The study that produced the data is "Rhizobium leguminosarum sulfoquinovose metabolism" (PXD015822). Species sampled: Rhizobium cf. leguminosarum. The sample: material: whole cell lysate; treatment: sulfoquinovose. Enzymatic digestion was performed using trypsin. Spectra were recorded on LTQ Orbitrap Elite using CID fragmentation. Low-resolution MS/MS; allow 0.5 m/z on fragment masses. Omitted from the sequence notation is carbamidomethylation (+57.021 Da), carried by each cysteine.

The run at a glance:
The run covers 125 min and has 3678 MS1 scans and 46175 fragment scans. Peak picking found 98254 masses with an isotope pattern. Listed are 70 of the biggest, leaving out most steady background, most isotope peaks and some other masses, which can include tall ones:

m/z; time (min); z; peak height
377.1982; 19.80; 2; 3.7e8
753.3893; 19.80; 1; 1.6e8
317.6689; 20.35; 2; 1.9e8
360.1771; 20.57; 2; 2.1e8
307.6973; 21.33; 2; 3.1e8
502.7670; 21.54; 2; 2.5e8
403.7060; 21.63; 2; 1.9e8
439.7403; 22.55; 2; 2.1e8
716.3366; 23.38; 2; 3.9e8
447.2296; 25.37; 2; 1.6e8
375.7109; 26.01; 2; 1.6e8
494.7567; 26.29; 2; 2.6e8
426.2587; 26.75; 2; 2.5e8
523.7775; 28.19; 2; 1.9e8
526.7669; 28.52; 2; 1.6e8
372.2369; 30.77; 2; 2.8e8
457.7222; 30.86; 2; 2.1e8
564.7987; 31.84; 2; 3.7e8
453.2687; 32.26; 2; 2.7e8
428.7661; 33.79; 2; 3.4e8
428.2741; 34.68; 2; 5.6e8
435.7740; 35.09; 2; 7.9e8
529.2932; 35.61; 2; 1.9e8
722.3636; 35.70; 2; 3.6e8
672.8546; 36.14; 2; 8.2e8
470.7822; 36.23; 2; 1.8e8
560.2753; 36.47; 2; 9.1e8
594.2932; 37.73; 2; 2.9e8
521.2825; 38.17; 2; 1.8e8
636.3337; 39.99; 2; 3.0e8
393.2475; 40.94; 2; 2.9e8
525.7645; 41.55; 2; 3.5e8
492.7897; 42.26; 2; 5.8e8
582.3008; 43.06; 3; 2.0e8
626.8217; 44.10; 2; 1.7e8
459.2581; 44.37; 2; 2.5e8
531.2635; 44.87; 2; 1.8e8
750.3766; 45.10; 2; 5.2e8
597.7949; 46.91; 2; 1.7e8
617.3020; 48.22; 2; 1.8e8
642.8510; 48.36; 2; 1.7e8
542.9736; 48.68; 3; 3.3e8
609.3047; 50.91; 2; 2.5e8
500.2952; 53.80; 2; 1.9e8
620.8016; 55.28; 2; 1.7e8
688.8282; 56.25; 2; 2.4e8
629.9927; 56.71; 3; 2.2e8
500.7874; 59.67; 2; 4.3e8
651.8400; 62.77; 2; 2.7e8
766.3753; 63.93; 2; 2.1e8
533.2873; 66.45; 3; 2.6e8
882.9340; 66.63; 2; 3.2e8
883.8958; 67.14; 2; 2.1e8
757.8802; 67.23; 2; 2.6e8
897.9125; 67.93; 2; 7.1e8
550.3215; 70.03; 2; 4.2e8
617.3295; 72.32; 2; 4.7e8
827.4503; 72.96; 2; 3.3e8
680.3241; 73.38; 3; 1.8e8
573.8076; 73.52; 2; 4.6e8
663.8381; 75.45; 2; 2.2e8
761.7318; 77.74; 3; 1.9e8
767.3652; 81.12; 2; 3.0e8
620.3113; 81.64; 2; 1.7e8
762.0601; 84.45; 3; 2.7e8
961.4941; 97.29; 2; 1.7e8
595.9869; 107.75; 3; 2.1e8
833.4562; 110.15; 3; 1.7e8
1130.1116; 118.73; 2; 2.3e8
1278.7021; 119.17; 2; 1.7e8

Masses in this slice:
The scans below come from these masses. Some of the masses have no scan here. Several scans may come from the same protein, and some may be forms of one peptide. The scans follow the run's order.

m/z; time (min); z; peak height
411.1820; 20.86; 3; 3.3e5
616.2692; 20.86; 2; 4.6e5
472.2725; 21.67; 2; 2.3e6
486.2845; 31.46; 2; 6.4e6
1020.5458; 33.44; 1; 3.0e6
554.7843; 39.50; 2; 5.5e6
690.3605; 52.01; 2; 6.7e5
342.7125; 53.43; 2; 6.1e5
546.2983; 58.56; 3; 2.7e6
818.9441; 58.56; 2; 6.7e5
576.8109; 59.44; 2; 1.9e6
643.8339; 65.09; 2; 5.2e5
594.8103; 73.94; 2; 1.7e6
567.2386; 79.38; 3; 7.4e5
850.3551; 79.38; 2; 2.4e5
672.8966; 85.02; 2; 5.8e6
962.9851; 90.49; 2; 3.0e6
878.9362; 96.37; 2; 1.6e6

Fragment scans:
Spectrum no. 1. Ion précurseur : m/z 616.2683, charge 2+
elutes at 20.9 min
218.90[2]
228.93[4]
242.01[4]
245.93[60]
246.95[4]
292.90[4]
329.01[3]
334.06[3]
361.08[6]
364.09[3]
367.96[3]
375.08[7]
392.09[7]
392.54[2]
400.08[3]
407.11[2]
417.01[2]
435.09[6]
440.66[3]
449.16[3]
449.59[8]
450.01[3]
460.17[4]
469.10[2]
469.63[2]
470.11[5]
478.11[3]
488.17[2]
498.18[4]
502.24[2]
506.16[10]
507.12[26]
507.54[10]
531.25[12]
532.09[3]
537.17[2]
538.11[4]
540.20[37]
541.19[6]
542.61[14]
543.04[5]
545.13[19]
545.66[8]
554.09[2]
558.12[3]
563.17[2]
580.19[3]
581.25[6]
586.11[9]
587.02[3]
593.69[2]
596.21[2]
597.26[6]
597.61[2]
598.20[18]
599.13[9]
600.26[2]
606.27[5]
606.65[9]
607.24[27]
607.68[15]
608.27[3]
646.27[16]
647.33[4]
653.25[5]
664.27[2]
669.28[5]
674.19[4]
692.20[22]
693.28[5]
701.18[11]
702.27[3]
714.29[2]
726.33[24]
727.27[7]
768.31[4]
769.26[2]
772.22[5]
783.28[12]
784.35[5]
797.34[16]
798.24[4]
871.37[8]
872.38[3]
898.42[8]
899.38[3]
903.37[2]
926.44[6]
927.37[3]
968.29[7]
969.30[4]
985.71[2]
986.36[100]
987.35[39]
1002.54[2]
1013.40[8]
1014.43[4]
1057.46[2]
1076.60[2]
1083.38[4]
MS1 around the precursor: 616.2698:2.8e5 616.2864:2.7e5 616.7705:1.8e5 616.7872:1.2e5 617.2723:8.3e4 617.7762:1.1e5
Fragment annotation:
m/z 245.93: y2+
m/z 334.06: b3+
m/z 361.08: y3+
m/z 449.16: b4+
m/z 460.17: y4+
m/z 507.12: y9++
m/z 531.25: y5+
m/z 532.09: y5+ iso1
m/z 542.61: y10++
m/z 586.11: b5+
m/z 587.02: b5+ iso1
m/z 607.24: precursor-H2O++
m/z 646.27: y6+
m/z 647.33: y6+ iso1
m/z 701.18: b6+
m/z 702.27: b6+ iso1
m/z 772.22: b7+
m/z 783.28: y7+
m/z 784.35: y7+ iso1
m/z 871.37: b8+
m/z 872.38: b8+ iso1
m/z 898.42: y8+
m/z 899.38: y8+ iso1
m/z 968.29: b9-H2O+
m/z 969.30: b9-H2O+ iso1
m/z 986.36: b9+
m/z 987.35: b9+ iso1
m/z 1013.40: y9+
m/z 1014.43: y9+ iso1
m/z 1057.46: b10+
Best hit: FADDHDAVDAR
How sure: 0.99
Other candidates: none close
Source protein: Cobalamin biosynthesis protein CobW (cobW, A0A444HHI2, Rhizobium leguminosarum)

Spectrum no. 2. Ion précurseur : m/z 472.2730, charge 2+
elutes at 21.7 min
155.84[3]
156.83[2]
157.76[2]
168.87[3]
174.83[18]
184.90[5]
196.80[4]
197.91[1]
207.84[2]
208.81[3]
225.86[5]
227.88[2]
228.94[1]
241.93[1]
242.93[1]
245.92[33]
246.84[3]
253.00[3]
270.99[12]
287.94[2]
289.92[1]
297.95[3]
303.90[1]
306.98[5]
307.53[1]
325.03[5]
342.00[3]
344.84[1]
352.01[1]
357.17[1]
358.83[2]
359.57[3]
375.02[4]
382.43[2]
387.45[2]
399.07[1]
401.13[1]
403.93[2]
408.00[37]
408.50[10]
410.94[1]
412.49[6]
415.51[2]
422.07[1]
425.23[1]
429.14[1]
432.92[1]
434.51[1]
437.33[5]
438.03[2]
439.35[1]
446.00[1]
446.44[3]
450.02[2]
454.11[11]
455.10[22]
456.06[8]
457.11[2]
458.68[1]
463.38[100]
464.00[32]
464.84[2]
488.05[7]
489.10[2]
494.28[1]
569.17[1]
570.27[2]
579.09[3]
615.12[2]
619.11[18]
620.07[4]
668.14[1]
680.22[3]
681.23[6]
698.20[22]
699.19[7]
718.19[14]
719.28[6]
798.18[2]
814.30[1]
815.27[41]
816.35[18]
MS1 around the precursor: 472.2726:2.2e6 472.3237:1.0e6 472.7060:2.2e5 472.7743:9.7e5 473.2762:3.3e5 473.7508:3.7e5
Fragment annotation:
m/z 174.83: y1+
m/z 245.92: y2+
m/z 306.98: b3-H2O+
m/z 325.03: b3+
m/z 359.57: y6++
m/z 375.02: y3+
m/z 408.00: y7++
m/z 438.03: b4-H2O+
m/z 463.38: precursor-H2O++
m/z 464.00: precursor-NH3++
m/z 488.05: y4+
m/z 489.10: y4+ iso1
m/z 619.11: y5+
m/z 620.07: y5+ iso1
m/z 680.22: b6-H2O+
m/z 681.23: b6-NH3+
m/z 698.20: b6+
m/z 699.19: b6+ iso1
m/z 718.19: y6+
m/z 719.28: y6+ iso1
m/z 815.27: y7+
m/z 816.35: y7+ iso1
Best hit: KPVMIEAR
How sure: 0.99
Other candidates: none close
Source protein: Cobalamin biosynthesis protein CobW (cobW, A0A444HHI2, Rhizobium leguminosarum)

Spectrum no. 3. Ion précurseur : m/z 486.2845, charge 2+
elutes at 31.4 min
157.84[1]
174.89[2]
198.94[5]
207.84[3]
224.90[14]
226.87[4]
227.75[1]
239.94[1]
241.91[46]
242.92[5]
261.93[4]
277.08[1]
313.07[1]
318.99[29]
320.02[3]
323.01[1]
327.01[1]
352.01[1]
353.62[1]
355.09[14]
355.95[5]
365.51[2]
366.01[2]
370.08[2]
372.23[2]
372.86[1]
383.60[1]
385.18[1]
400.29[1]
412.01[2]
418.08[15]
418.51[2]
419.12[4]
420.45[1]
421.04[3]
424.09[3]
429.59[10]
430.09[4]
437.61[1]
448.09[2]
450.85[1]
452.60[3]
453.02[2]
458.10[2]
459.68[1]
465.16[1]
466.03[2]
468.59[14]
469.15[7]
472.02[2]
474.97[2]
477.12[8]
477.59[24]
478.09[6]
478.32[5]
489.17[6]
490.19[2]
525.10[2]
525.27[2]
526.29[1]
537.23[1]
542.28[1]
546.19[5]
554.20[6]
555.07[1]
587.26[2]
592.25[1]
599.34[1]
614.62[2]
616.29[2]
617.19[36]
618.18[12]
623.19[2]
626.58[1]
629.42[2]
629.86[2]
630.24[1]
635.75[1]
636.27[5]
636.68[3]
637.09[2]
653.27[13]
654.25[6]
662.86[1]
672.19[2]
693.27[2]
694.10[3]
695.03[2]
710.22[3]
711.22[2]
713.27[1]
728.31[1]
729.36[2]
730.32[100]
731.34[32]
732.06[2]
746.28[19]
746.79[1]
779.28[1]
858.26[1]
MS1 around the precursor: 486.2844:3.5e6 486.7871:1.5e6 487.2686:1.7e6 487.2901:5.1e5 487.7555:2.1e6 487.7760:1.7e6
Fragment annotation:
m/z 174.89: y1+
m/z 224.90: b2-NH3+
m/z 241.91: b2+
m/z 261.93: y2+
m/z 318.99: y3+
m/z 355.09: b3+
m/z 355.95: b3+ iso1
m/z 418.08: y4+
m/z 429.59: y8++
m/z 477.12: precursor-H2O++
m/z 489.17: y5+
m/z 490.19: y5+ iso1
m/z 554.20: b5+
m/z 555.07: b5+ iso1
m/z 617.19: y6+
m/z 618.18: y6+ iso1
m/z 636.27: b6-NH3+
m/z 653.27: b6+
m/z 654.25: b6+ iso1
m/z 710.22: b7+
m/z 730.32: y7+
m/z 731.34: y7+ iso1
Best hit: LQLQAVGSR
How sure: 0.99
Other candidates: none close
Source protein: Cobalamin biosynthesis protein CobW (cobW, A0A444HHI2, Rhizobium leguminosarum)

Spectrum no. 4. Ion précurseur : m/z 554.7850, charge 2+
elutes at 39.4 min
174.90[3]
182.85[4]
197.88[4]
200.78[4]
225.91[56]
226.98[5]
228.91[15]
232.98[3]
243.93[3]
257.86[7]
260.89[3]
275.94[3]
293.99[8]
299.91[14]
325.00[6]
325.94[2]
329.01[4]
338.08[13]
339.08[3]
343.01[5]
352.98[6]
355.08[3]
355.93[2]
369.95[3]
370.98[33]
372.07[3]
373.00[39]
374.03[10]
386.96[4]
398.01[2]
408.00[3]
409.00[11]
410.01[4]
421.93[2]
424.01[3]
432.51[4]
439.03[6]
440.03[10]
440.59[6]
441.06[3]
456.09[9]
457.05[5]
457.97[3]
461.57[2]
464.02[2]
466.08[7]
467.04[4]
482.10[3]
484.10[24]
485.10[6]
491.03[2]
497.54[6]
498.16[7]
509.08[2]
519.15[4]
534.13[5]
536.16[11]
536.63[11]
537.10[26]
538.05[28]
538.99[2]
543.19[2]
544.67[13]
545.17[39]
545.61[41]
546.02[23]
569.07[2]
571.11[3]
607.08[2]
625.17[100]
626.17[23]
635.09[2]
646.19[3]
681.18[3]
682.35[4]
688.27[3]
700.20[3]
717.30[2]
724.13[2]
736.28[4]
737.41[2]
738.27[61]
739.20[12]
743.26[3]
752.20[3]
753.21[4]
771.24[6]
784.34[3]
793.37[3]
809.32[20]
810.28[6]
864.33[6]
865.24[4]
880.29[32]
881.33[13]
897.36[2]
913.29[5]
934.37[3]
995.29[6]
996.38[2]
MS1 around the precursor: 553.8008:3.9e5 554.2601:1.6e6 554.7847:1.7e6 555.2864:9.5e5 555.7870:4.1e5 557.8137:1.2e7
Fragment annotation:
m/z 174.90: y1+
m/z 228.91: b2+
m/z 299.91: b3+
m/z 338.08: y2+
m/z 343.01: a4+
m/z 352.98: b4-H2O+
m/z 370.98: b4+
m/z 372.07: b4+ iso1
m/z 409.00: y3+
m/z 410.01: y3+ iso1
m/z 456.09: a5+
m/z 466.08: b5-H2O+
m/z 484.10: b5+
m/z 485.10: b5+ iso1
m/z 538.05: y4+
m/z 538.99: y4+ iso1
m/z 545.61: precursor-H2O++
m/z 571.11: b6+
m/z 607.08: y5-H2O+
m/z 625.17: y5+
m/z 626.17: y5+ iso1
m/z 700.20: b7+
m/z 738.27: y6+
m/z 739.20: y6+ iso1
m/z 753.21: b8-H2O+
m/z 771.24: b8+
m/z 809.32: y7+
m/z 810.28: y7+ iso1
m/z 880.29: y8+
m/z 881.33: y8+ iso1
m/z 934.37: b9+
m/z 995.29: y9+
m/z 996.38: y9+ iso1
Best hit: IDAALSEAYR
How sure: 0.99
Other candidates: none close
Source protein: Ubiquinone/menaquinone biosynthesis C-methyltransferase UbiE (ubiE, A0A1B1CE79, Rhizobium leguminosarum)

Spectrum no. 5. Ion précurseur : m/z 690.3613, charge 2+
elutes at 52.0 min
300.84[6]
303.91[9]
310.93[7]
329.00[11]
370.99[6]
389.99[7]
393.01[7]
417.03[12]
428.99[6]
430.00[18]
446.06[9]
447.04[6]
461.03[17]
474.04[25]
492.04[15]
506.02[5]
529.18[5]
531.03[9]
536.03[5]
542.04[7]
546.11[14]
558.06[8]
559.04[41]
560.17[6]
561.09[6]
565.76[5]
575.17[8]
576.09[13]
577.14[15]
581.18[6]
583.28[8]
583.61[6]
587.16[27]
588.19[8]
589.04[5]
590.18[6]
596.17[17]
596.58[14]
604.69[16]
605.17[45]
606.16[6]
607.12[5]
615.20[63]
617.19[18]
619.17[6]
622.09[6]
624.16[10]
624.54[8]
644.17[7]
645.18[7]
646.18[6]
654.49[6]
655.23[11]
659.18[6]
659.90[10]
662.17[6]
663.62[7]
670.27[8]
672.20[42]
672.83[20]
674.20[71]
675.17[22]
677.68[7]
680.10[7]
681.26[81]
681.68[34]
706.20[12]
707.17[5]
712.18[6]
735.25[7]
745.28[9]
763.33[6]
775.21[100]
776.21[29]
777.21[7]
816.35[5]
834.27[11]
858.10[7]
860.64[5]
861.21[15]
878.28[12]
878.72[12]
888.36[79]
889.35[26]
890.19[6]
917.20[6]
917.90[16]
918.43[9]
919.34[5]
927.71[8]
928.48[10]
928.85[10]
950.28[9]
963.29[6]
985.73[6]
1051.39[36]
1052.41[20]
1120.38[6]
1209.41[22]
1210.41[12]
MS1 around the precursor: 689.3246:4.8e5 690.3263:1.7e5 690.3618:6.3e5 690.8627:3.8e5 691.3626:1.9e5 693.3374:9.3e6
Fragment annotation:
m/z 303.91: y2+
m/z 329.00: b4+
m/z 417.03: y3+
m/z 474.04: b5-H2O+
m/z 492.04: b5+
m/z 529.18: y4-NH3+
m/z 546.11: y4+
m/z 587.16: b6-H2O+
m/z 588.19: b6-H2O+ iso1
m/z 605.17: b6+
m/z 606.16: b6+ iso1
m/z 617.19: y5+
m/z 674.20: y6+
m/z 675.17: y6+ iso1
m/z 681.26: precursor-H2O++
m/z 706.20: b7+
m/z 707.17: b7+ iso1
m/z 735.25: a8+
m/z 745.28: b8-H2O+
m/z 763.33: b8+
m/z 775.21: y7+
m/z 776.21: y7+ iso1
m/z 816.35: b9-H2O+
m/z 834.27: b9+
m/z 888.36: y8+
m/z 889.35: y8+ iso1
m/z 963.29: b10+
m/z 1051.39: y9+
m/z 1052.41: y9+ iso1
m/z 1209.41: y11+
m/z 1210.41: y11+ iso1
Best hit: AVGTYITGAELER
How sure: 0.99
Other candidates: none close
Source protein: Tryptophan 2-monooxygenase (A4U53_00755, A0A179BVZ7, Rhizobium leguminosarum)

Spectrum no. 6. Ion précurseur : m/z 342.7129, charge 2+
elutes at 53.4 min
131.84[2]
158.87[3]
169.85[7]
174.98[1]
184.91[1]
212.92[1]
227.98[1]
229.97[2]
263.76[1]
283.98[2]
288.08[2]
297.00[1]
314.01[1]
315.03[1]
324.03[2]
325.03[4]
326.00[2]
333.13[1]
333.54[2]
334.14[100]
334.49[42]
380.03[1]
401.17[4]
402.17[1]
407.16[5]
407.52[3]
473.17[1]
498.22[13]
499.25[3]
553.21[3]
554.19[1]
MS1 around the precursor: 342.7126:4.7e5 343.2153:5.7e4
Fragment annotation: no ion series assigned
Best hit: none found

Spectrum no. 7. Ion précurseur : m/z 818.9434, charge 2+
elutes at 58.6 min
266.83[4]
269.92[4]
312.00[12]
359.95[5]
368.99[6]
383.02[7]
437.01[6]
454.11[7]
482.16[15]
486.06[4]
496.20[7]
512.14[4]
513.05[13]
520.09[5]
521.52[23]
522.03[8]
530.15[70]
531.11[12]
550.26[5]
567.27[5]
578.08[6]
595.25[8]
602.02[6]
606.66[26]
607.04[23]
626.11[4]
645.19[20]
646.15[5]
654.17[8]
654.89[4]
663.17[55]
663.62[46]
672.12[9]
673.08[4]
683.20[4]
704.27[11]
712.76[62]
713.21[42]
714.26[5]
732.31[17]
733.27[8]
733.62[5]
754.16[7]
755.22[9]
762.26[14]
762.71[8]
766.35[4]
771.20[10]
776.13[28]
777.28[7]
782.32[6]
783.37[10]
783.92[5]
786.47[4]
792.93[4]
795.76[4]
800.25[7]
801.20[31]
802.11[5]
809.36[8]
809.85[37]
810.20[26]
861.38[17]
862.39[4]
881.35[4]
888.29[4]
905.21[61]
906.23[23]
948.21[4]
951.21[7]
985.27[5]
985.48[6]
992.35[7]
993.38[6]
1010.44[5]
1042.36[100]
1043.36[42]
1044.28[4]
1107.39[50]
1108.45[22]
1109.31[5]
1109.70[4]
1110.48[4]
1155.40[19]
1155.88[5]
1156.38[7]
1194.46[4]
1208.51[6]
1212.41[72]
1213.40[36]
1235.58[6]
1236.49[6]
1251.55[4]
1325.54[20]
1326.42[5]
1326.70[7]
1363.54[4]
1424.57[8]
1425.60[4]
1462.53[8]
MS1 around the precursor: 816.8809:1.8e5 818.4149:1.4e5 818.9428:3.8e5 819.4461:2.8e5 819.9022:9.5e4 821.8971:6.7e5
Fragment annotation:
m/z 312.00: b3+
m/z 454.11: a5+
m/z 482.16: b5+
m/z 512.14: y5-H2O+
m/z 521.52: y9++
m/z 530.15: y5+
m/z 531.11: y5+ iso1
m/z 567.27: a6+
m/z 595.25: b6+
m/z 606.66: y11++
m/z 645.19: y6+
m/z 646.15: y6+ iso1
m/z 654.17: y12-H2O++
m/z 663.17: y12++
m/z 712.76: y13++
m/z 732.31: b7+
m/z 733.27: b7+ iso1
m/z 762.26: y14++
m/z 776.13: y7+
m/z 777.28: y7+ iso1
m/z 809.85: precursor-H2O++
m/z 861.38: b8+
m/z 862.39: b8+ iso1
m/z 888.29: y8-NH3+
m/z 905.21: y8+
m/z 906.23: y8+ iso1
m/z 992.35: b9+
m/z 1042.36: y9+
m/z 1043.36: y9+ iso1
m/z 1107.39: b10+
m/z 1108.45: b10+ iso1
m/z 1155.40: y10+
m/z 1194.46: y11-H2O+
m/z 1212.41: y11+
m/z 1213.40: y11+ iso1
m/z 1235.58: b11+
m/z 1325.54: y12+
m/z 1326.42: y12+ iso1
m/z 1363.54: b13+
m/z 1424.57: y13+
m/z 1425.60: y13+ iso1
m/z 1462.53: b14+
Best hit: LVVIGLHEMDQGAVR
How sure: 0.99
Other candidates: none close
Source protein: Cobalamin biosynthesis protein CobW (cobW, A0A444HHI2, Rhizobium leguminosarum)

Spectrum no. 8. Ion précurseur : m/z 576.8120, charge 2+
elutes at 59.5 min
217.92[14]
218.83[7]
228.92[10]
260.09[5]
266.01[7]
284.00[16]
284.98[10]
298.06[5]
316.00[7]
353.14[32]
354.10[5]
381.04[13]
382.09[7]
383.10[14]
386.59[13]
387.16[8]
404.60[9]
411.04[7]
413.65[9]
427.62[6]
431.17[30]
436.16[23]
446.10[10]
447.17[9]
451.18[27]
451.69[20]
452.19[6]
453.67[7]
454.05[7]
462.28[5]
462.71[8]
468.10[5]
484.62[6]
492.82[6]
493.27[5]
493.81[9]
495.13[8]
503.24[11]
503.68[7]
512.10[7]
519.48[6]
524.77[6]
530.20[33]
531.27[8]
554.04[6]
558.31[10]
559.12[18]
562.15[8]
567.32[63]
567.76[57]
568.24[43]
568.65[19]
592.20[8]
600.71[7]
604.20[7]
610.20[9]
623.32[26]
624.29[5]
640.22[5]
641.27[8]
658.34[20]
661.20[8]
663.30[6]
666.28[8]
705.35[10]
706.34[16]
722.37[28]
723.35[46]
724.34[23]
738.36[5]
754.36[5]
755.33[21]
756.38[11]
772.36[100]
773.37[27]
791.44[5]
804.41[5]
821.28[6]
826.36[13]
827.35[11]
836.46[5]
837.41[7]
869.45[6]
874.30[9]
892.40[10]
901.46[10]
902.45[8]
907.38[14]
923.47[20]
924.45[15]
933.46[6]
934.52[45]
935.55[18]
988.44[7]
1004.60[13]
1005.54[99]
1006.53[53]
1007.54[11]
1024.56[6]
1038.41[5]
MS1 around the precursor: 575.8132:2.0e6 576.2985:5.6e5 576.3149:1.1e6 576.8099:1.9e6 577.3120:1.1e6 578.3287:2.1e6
Fragment annotation:
m/z 284.00: y2+
m/z 353.14: a4+
m/z 381.04: b4+
m/z 431.17: y3+
m/z 436.16: y7++
m/z 492.82: y8++
m/z 495.13: b5+
m/z 530.20: y4+
m/z 531.27: y4+ iso1
m/z 567.32: precursor-H2O++
m/z 623.32: b6+
m/z 624.29: b6+ iso1
m/z 641.27: y5-NH3+
m/z 658.34: y5+
m/z 705.35: b7-NH3+
m/z 722.37: b7+
m/z 754.36: y6-H2O+
m/z 755.33: y6-NH3+
m/z 756.38: y6-NH3+ iso1
m/z 772.36: y6+
m/z 773.37: y6+ iso1
m/z 869.45: b8+
m/z 988.44: b9-H2O+
m/z 1024.56: y9-NH3+
Best hit: [Gln->pyro-Glu]-QGLVNQVFHK
How sure: 0.99
Other candidates: none close
Source protein: Ubiquinone/menaquinone biosynthesis C-methyltransferase UbiE (ubiE, A0A1B1CE79, Rhizobium leguminosarum)

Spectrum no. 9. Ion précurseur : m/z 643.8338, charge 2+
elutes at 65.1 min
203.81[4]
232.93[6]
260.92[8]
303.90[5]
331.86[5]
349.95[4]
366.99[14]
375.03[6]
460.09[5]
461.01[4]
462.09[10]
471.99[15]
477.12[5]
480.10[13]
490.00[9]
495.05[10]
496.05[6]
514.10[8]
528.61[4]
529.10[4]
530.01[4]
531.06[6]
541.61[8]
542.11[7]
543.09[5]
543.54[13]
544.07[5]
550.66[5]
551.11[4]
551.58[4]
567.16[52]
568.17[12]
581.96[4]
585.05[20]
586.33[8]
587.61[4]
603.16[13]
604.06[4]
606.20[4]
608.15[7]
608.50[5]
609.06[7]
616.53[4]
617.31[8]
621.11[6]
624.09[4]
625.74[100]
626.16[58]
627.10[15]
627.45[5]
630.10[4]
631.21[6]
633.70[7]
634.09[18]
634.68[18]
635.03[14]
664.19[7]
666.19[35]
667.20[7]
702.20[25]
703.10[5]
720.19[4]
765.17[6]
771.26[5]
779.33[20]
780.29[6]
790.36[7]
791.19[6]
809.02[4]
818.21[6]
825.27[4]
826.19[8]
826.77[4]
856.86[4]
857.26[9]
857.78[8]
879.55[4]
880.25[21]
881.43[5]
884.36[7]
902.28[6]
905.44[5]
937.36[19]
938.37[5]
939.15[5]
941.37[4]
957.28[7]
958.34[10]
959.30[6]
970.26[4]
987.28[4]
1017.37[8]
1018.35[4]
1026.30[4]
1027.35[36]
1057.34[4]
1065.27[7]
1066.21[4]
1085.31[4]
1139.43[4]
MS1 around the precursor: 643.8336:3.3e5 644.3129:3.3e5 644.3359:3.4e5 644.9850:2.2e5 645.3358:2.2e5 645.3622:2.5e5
Fragment annotation:
m/z 349.95: b3+
m/z 366.99: y3+
m/z 462.09: y4-H2O+
m/z 480.10: y4+
m/z 490.00: b5-H2O+
m/z 567.16: y5+
m/z 568.17: y5+ iso1
m/z 603.16: b6-H2O+
m/z 604.06: b6-H2O+ iso1
m/z 621.11: b6+
m/z 634.68: precursor-H2O++
m/z 666.19: y6+
m/z 667.20: y6+ iso1
m/z 702.20: b7-H2O+
m/z 703.10: b7-H2O+ iso1
m/z 720.19: b7+
m/z 779.33: y7+
m/z 780.29: y7+ iso1
m/z 880.25: y8+
m/z 881.43: y8+ iso1
m/z 902.28: b9-H2O+
m/z 937.36: y9+
m/z 938.37: y9+ iso1
m/z 1065.27: b10-H2O+
m/z 1066.21: b10-H2O+ iso1
m/z 1139.43: y11-H2O+
Best hit: EGYGTLVSLYGK
How sure: 0.99
Other candidates: none close
Source protein: Tryptophan 2-monooxygenase (A4U53_00755, A0A179BVZ7, Rhizobium leguminosarum)

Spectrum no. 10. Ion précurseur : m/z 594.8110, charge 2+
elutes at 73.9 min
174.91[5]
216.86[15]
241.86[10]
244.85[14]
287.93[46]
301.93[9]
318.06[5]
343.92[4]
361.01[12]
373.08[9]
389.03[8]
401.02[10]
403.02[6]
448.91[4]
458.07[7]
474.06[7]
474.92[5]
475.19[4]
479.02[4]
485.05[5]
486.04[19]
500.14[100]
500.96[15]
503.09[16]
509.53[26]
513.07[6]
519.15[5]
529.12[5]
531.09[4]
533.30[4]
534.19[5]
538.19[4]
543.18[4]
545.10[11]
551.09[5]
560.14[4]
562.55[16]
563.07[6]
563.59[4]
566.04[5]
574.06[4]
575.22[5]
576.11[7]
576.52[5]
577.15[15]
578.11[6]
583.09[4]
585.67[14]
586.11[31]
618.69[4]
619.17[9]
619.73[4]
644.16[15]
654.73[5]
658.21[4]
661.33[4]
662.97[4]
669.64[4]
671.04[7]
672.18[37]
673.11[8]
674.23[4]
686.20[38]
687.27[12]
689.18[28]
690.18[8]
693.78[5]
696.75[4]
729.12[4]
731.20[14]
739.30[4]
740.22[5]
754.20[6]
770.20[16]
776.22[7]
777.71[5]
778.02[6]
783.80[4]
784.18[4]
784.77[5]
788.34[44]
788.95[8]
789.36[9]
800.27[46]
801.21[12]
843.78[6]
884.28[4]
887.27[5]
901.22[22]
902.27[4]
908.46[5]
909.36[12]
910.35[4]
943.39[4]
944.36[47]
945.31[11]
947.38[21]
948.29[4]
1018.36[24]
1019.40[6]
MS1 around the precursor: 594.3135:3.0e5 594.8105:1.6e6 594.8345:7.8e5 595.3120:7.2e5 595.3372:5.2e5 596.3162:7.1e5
Fragment annotation:
m/z 174.91: y1+
m/z 241.86: b3+
m/z 287.93: y2+
m/z 361.01: a4+
m/z 389.03: b4+
m/z 401.02: y6++
m/z 403.02: y3+
m/z 485.05: b5-H2O+
m/z 486.04: b5-NH3+
m/z 500.14: y4+
m/z 500.96: y4+ iso1
m/z 503.09: b5+
m/z 509.53: y8++
m/z 545.10: y9++
m/z 585.67: precursor-H2O++
m/z 672.18: b6-NH3+
m/z 673.11: b6-NH3+ iso1
m/z 686.20: y5+
m/z 687.27: y5+ iso1
m/z 689.18: b6+
m/z 690.18: b6+ iso1
m/z 800.27: y6+
m/z 801.21: y6+ iso1
m/z 884.28: b8-NH3+
m/z 901.22: b8+
m/z 902.27: b8+ iso1
m/z 947.38: y7+
m/z 948.29: y7+ iso1
m/z 1018.36: y8+
m/z 1019.40: y8+ iso1
Best hit: VAAFNWPDIR
How sure: 0.99
Other candidates: none close
Source protein: Cobalamin biosynthesis protein CobW (cobW, A0A444HHI2, Rhizobium leguminosarum)

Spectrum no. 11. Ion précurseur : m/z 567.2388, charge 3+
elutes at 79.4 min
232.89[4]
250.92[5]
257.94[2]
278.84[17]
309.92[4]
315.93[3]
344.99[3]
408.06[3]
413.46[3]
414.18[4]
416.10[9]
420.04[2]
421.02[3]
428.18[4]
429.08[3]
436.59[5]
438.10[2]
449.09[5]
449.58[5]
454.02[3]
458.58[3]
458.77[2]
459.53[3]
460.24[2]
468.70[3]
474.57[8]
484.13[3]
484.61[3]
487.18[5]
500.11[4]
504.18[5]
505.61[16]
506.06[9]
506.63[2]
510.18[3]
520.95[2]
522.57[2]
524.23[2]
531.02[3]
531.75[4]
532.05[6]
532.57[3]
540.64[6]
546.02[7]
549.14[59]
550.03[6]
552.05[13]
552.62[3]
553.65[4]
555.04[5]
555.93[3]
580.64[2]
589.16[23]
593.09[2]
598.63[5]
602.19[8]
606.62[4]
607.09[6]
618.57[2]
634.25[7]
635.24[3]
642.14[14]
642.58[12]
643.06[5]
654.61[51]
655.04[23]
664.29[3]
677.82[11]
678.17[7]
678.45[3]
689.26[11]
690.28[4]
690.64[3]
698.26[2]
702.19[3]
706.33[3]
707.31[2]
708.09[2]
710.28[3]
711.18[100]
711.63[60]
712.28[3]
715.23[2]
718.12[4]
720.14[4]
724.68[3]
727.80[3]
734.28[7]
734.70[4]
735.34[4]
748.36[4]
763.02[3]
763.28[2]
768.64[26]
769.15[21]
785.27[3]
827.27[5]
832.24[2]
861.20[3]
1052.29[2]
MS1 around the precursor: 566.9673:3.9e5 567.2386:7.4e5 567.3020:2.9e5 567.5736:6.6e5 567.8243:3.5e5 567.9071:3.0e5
Fragment annotation:
m/z 416.10: y7-H2O++
m/z 474.57: y8++ or y12+++
m/z 589.16: y10++
m/z 654.61: y11++
m/z 711.18: y12++
m/z 768.64: y13++
Best hit: YDIMNDVMSMGMHR
How sure: 0.99
Other candidates: none close
Source protein: Ubiquinone/menaquinone biosynthesis C-methyltransferase UbiE (ubiE, A0A1B1CE79, Rhizobium leguminosarum)

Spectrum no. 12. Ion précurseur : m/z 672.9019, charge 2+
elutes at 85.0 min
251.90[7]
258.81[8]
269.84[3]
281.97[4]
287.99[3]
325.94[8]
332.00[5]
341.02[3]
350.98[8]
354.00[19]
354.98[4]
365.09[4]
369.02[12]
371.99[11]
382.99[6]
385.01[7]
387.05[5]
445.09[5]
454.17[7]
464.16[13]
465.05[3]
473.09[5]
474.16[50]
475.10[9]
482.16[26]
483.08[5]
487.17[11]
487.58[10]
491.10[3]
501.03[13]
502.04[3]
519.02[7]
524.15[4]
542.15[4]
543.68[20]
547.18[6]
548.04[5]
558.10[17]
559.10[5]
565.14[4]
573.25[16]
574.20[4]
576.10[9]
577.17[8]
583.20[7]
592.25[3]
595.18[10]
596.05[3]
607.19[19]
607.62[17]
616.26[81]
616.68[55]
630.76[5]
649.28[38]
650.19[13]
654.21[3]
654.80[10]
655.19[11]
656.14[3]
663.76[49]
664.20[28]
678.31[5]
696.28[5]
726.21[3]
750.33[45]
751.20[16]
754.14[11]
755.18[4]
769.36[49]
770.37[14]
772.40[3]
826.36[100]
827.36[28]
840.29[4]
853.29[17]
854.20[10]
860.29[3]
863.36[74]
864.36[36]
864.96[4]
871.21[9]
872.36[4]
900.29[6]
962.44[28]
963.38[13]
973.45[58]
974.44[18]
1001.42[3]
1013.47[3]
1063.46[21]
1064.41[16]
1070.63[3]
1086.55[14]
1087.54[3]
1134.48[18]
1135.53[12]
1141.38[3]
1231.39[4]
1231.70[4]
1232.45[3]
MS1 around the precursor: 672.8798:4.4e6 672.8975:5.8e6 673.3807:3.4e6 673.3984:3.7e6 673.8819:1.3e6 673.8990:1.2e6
Fragment annotation:
m/z 281.97: b3+
m/z 332.00: y4+
m/z 365.09: b4-H2O+
m/z 445.09: y5+
m/z 454.17: a5+
m/z 464.16: b5-H2O+
m/z 465.05: b5-H2O+ iso1
m/z 482.16: b5+
m/z 483.08: b5+ iso1
m/z 592.25: y6+
m/z 595.18: b6+
m/z 596.05: b6+ iso1
m/z 616.26: y13++
m/z 649.28: y7+
m/z 650.19: y7+ iso1
m/z 663.76: precursor-H2O++
m/z 678.31: b7-H2O+
m/z 696.28: b7+
m/z 750.33: y8+
m/z 751.20: y8+ iso1
m/z 863.36: y9+
m/z 864.36: y9+ iso1
m/z 962.44: y10+
m/z 963.38: y10+ iso1
m/z 1013.47: b10+
m/z 1063.46: y11+
m/z 1064.41: y11+ iso1
m/z 1070.63: b11+
m/z 1134.48: y12+
m/z 1135.53: y12+ iso1
m/z 1231.70: y13+
Best hit: IPATVITGFLGAGK
How sure: 0.90
Other candidates: none close
Source protein: Cobalamin biosynthesis protein CobW (cobW, A0A444HHI2, Rhizobium leguminosarum)

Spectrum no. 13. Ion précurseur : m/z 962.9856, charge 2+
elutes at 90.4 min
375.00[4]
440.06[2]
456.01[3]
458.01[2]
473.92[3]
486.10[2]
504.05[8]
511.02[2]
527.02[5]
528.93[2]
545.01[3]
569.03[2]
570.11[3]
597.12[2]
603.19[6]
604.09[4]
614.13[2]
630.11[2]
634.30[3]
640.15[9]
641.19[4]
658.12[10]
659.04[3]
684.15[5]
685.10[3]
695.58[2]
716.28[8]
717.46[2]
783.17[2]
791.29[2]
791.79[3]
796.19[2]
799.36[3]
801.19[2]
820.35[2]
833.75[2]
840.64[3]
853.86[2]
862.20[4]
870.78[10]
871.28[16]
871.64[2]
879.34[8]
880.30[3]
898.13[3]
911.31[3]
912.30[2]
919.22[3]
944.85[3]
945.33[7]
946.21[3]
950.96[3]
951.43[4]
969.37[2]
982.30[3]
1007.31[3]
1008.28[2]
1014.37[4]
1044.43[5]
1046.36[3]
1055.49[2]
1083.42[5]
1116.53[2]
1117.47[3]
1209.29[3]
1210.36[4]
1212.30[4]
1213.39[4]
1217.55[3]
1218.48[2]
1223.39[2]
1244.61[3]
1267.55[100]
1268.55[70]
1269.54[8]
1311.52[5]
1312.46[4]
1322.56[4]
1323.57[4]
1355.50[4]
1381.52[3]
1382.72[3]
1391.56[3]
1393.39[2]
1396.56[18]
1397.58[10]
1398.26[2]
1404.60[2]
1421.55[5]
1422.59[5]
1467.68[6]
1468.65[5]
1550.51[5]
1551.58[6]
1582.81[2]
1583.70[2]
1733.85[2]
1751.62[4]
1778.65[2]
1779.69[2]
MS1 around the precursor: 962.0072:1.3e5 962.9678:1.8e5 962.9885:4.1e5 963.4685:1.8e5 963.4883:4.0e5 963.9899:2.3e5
Fragment annotation:
m/z 375.00: y3+
m/z 440.06: b5-H2O+
m/z 458.01: b5+
m/z 486.10: y4-H2O+
m/z 511.02: b6-H2O+
m/z 603.19: y5+
m/z 630.11: a7+
m/z 640.15: b7-H2O+
m/z 641.19: b7-H2O+ iso1
m/z 658.12: b7+
m/z 659.04: b7+ iso1
m/z 716.28: y6+
m/z 717.46: y6+ iso1
m/z 791.79: y13++
m/z 871.28: y15++
m/z 879.34: y7+
m/z 880.30: y7+ iso1
m/z 1046.36: b10+
m/z 1267.55: y10+
m/z 1268.55: y10+ iso1
m/z 1322.56: b12+
m/z 1323.57: b12+ iso1
m/z 1396.56: y11+
m/z 1397.58: y11+ iso1
m/z 1404.60: b13-NH3+
m/z 1421.55: b13+
m/z 1422.59: b13+ iso1
m/z 1467.68: y12+
m/z 1468.65: y12+ iso1
m/z 1550.51: b14+
Best hit: AITGDAEPYQYLVESIR
How sure: 0.99
Other candidates: none close
Source protein: Ubiquinone/menaquinone biosynthesis C-methyltransferase UbiE (ubiE, A0A1B1CE79, Rhizobium leguminosarum)

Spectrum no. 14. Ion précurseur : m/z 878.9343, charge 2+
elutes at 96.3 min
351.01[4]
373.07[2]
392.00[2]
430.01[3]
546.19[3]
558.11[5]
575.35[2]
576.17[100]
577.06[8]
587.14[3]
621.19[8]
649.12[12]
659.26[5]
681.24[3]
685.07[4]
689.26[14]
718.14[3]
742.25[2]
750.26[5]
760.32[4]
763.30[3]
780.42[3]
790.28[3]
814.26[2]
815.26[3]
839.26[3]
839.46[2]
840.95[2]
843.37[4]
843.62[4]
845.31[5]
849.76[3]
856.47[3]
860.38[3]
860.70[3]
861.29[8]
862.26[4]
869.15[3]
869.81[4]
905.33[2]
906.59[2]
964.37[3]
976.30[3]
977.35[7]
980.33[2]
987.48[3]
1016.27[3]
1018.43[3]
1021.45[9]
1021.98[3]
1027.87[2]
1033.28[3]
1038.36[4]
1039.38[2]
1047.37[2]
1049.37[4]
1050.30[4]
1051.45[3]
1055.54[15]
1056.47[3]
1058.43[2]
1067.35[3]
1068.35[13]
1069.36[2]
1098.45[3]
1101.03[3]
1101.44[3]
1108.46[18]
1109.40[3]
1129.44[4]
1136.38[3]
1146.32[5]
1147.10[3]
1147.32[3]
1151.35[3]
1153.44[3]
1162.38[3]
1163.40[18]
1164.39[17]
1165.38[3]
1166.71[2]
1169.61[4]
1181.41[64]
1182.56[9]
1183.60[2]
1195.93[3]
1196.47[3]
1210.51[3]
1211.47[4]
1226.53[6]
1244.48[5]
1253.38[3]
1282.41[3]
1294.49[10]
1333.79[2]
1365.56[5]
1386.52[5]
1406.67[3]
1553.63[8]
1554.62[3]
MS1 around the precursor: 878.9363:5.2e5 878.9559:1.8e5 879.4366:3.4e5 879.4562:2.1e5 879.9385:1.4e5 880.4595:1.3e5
Fragment annotation:
m/z 351.01: y3+
m/z 392.00: b3+
m/z 576.17: y5+
m/z 577.06: y5+ iso1
m/z 621.19: a5+
m/z 649.12: b5+
m/z 689.26: y6+
m/z 718.14: b6-H2O+
m/z 760.32: y7+
m/z 980.33: b8-NH3+
m/z 1021.45: y9+
m/z 1068.35: b9+
m/z 1069.36: b9+ iso1
m/z 1108.46: y10+
m/z 1109.40: y10+ iso1
m/z 1153.44: a10+
m/z 1163.40: b10-H2O+
m/z 1181.41: b10+
m/z 1182.56: b10+ iso1
m/z 1294.49: y11+
m/z 1365.56: y12+
m/z 1406.67: b12+
m/z 1553.63: b13+
m/z 1554.62: b13+ iso1
Best hit: IYDAWSFNAIPQFGK
How sure: 0.99
Other candidates: none close
Source protein: Ubiquinone/menaquinone biosynthesis C-methyltransferase UbiE (ubiE, A0A1B1CE79, Rhizobium leguminosarum)

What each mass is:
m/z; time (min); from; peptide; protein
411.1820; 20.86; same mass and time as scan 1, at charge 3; FADDHDAVDAR; cobW
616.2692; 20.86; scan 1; FADDHDAVDAR; cobW
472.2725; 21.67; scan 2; KPVMIEAR; cobW
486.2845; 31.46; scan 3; LQLQAVGSR; cobW
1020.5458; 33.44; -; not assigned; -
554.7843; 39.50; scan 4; IDAALSEAYR; ubiE
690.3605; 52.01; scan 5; AVGTYITGAELER; Tryptophan 2-monooxygenase (A0A179BVZ7)
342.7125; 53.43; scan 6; not assigned; -
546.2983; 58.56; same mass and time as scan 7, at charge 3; LVVIGLHEMDQGAVR; cobW
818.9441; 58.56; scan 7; LVVIGLHEMDQGAVR; cobW
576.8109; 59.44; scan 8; [Gln->pyro-Glu]-QGLVNQVFHK; ubiE
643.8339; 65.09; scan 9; EGYGTLVSLYGK; Tryptophan 2-monooxygenase (A0A179BVZ7)
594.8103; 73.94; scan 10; VAAFNWPDIR; cobW
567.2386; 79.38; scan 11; YDIMNDVMSMGMHR; ubiE
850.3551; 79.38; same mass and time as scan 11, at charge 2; YDIMNDVMSMGMHR; ubiE
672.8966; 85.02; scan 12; IPATVITGFLGAGK; cobW
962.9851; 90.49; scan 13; AITGDAEPYQYLVESIR; ubiE
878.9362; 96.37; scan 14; IYDAWSFNAIPQFGK; ubiE

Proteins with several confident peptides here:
- Scans 1, 2, 3, 7, 10 and 12: 6 peptides of Cobalamin biosynthesis protein CobW (cobW, A0A444HHI2, Rhizobium leguminosarum). These scans cover residues 6-19, 112-121, 143-153, 207-214, 301-309 and 328-342 of its 349 residues.
- Scans 4, 8, 11, 13 and 14: 5 peptides of Ubiquinone/menaquinone biosynthesis C-methyltransferase UbiE (ubiE, A0A1B1CE79, Rhizobium leguminosarum). These scans cover residues 27-36, 41-54, 156-165 and 189-220 of its 258 residues.
- Scans 5 and 9: 2 peptides of Tryptophan 2-monooxygenase (A4U53_00755, A0A179BVZ7, Rhizobium leguminosarum). These scans cover residues 151-163 and 184-195 of its 423 residues.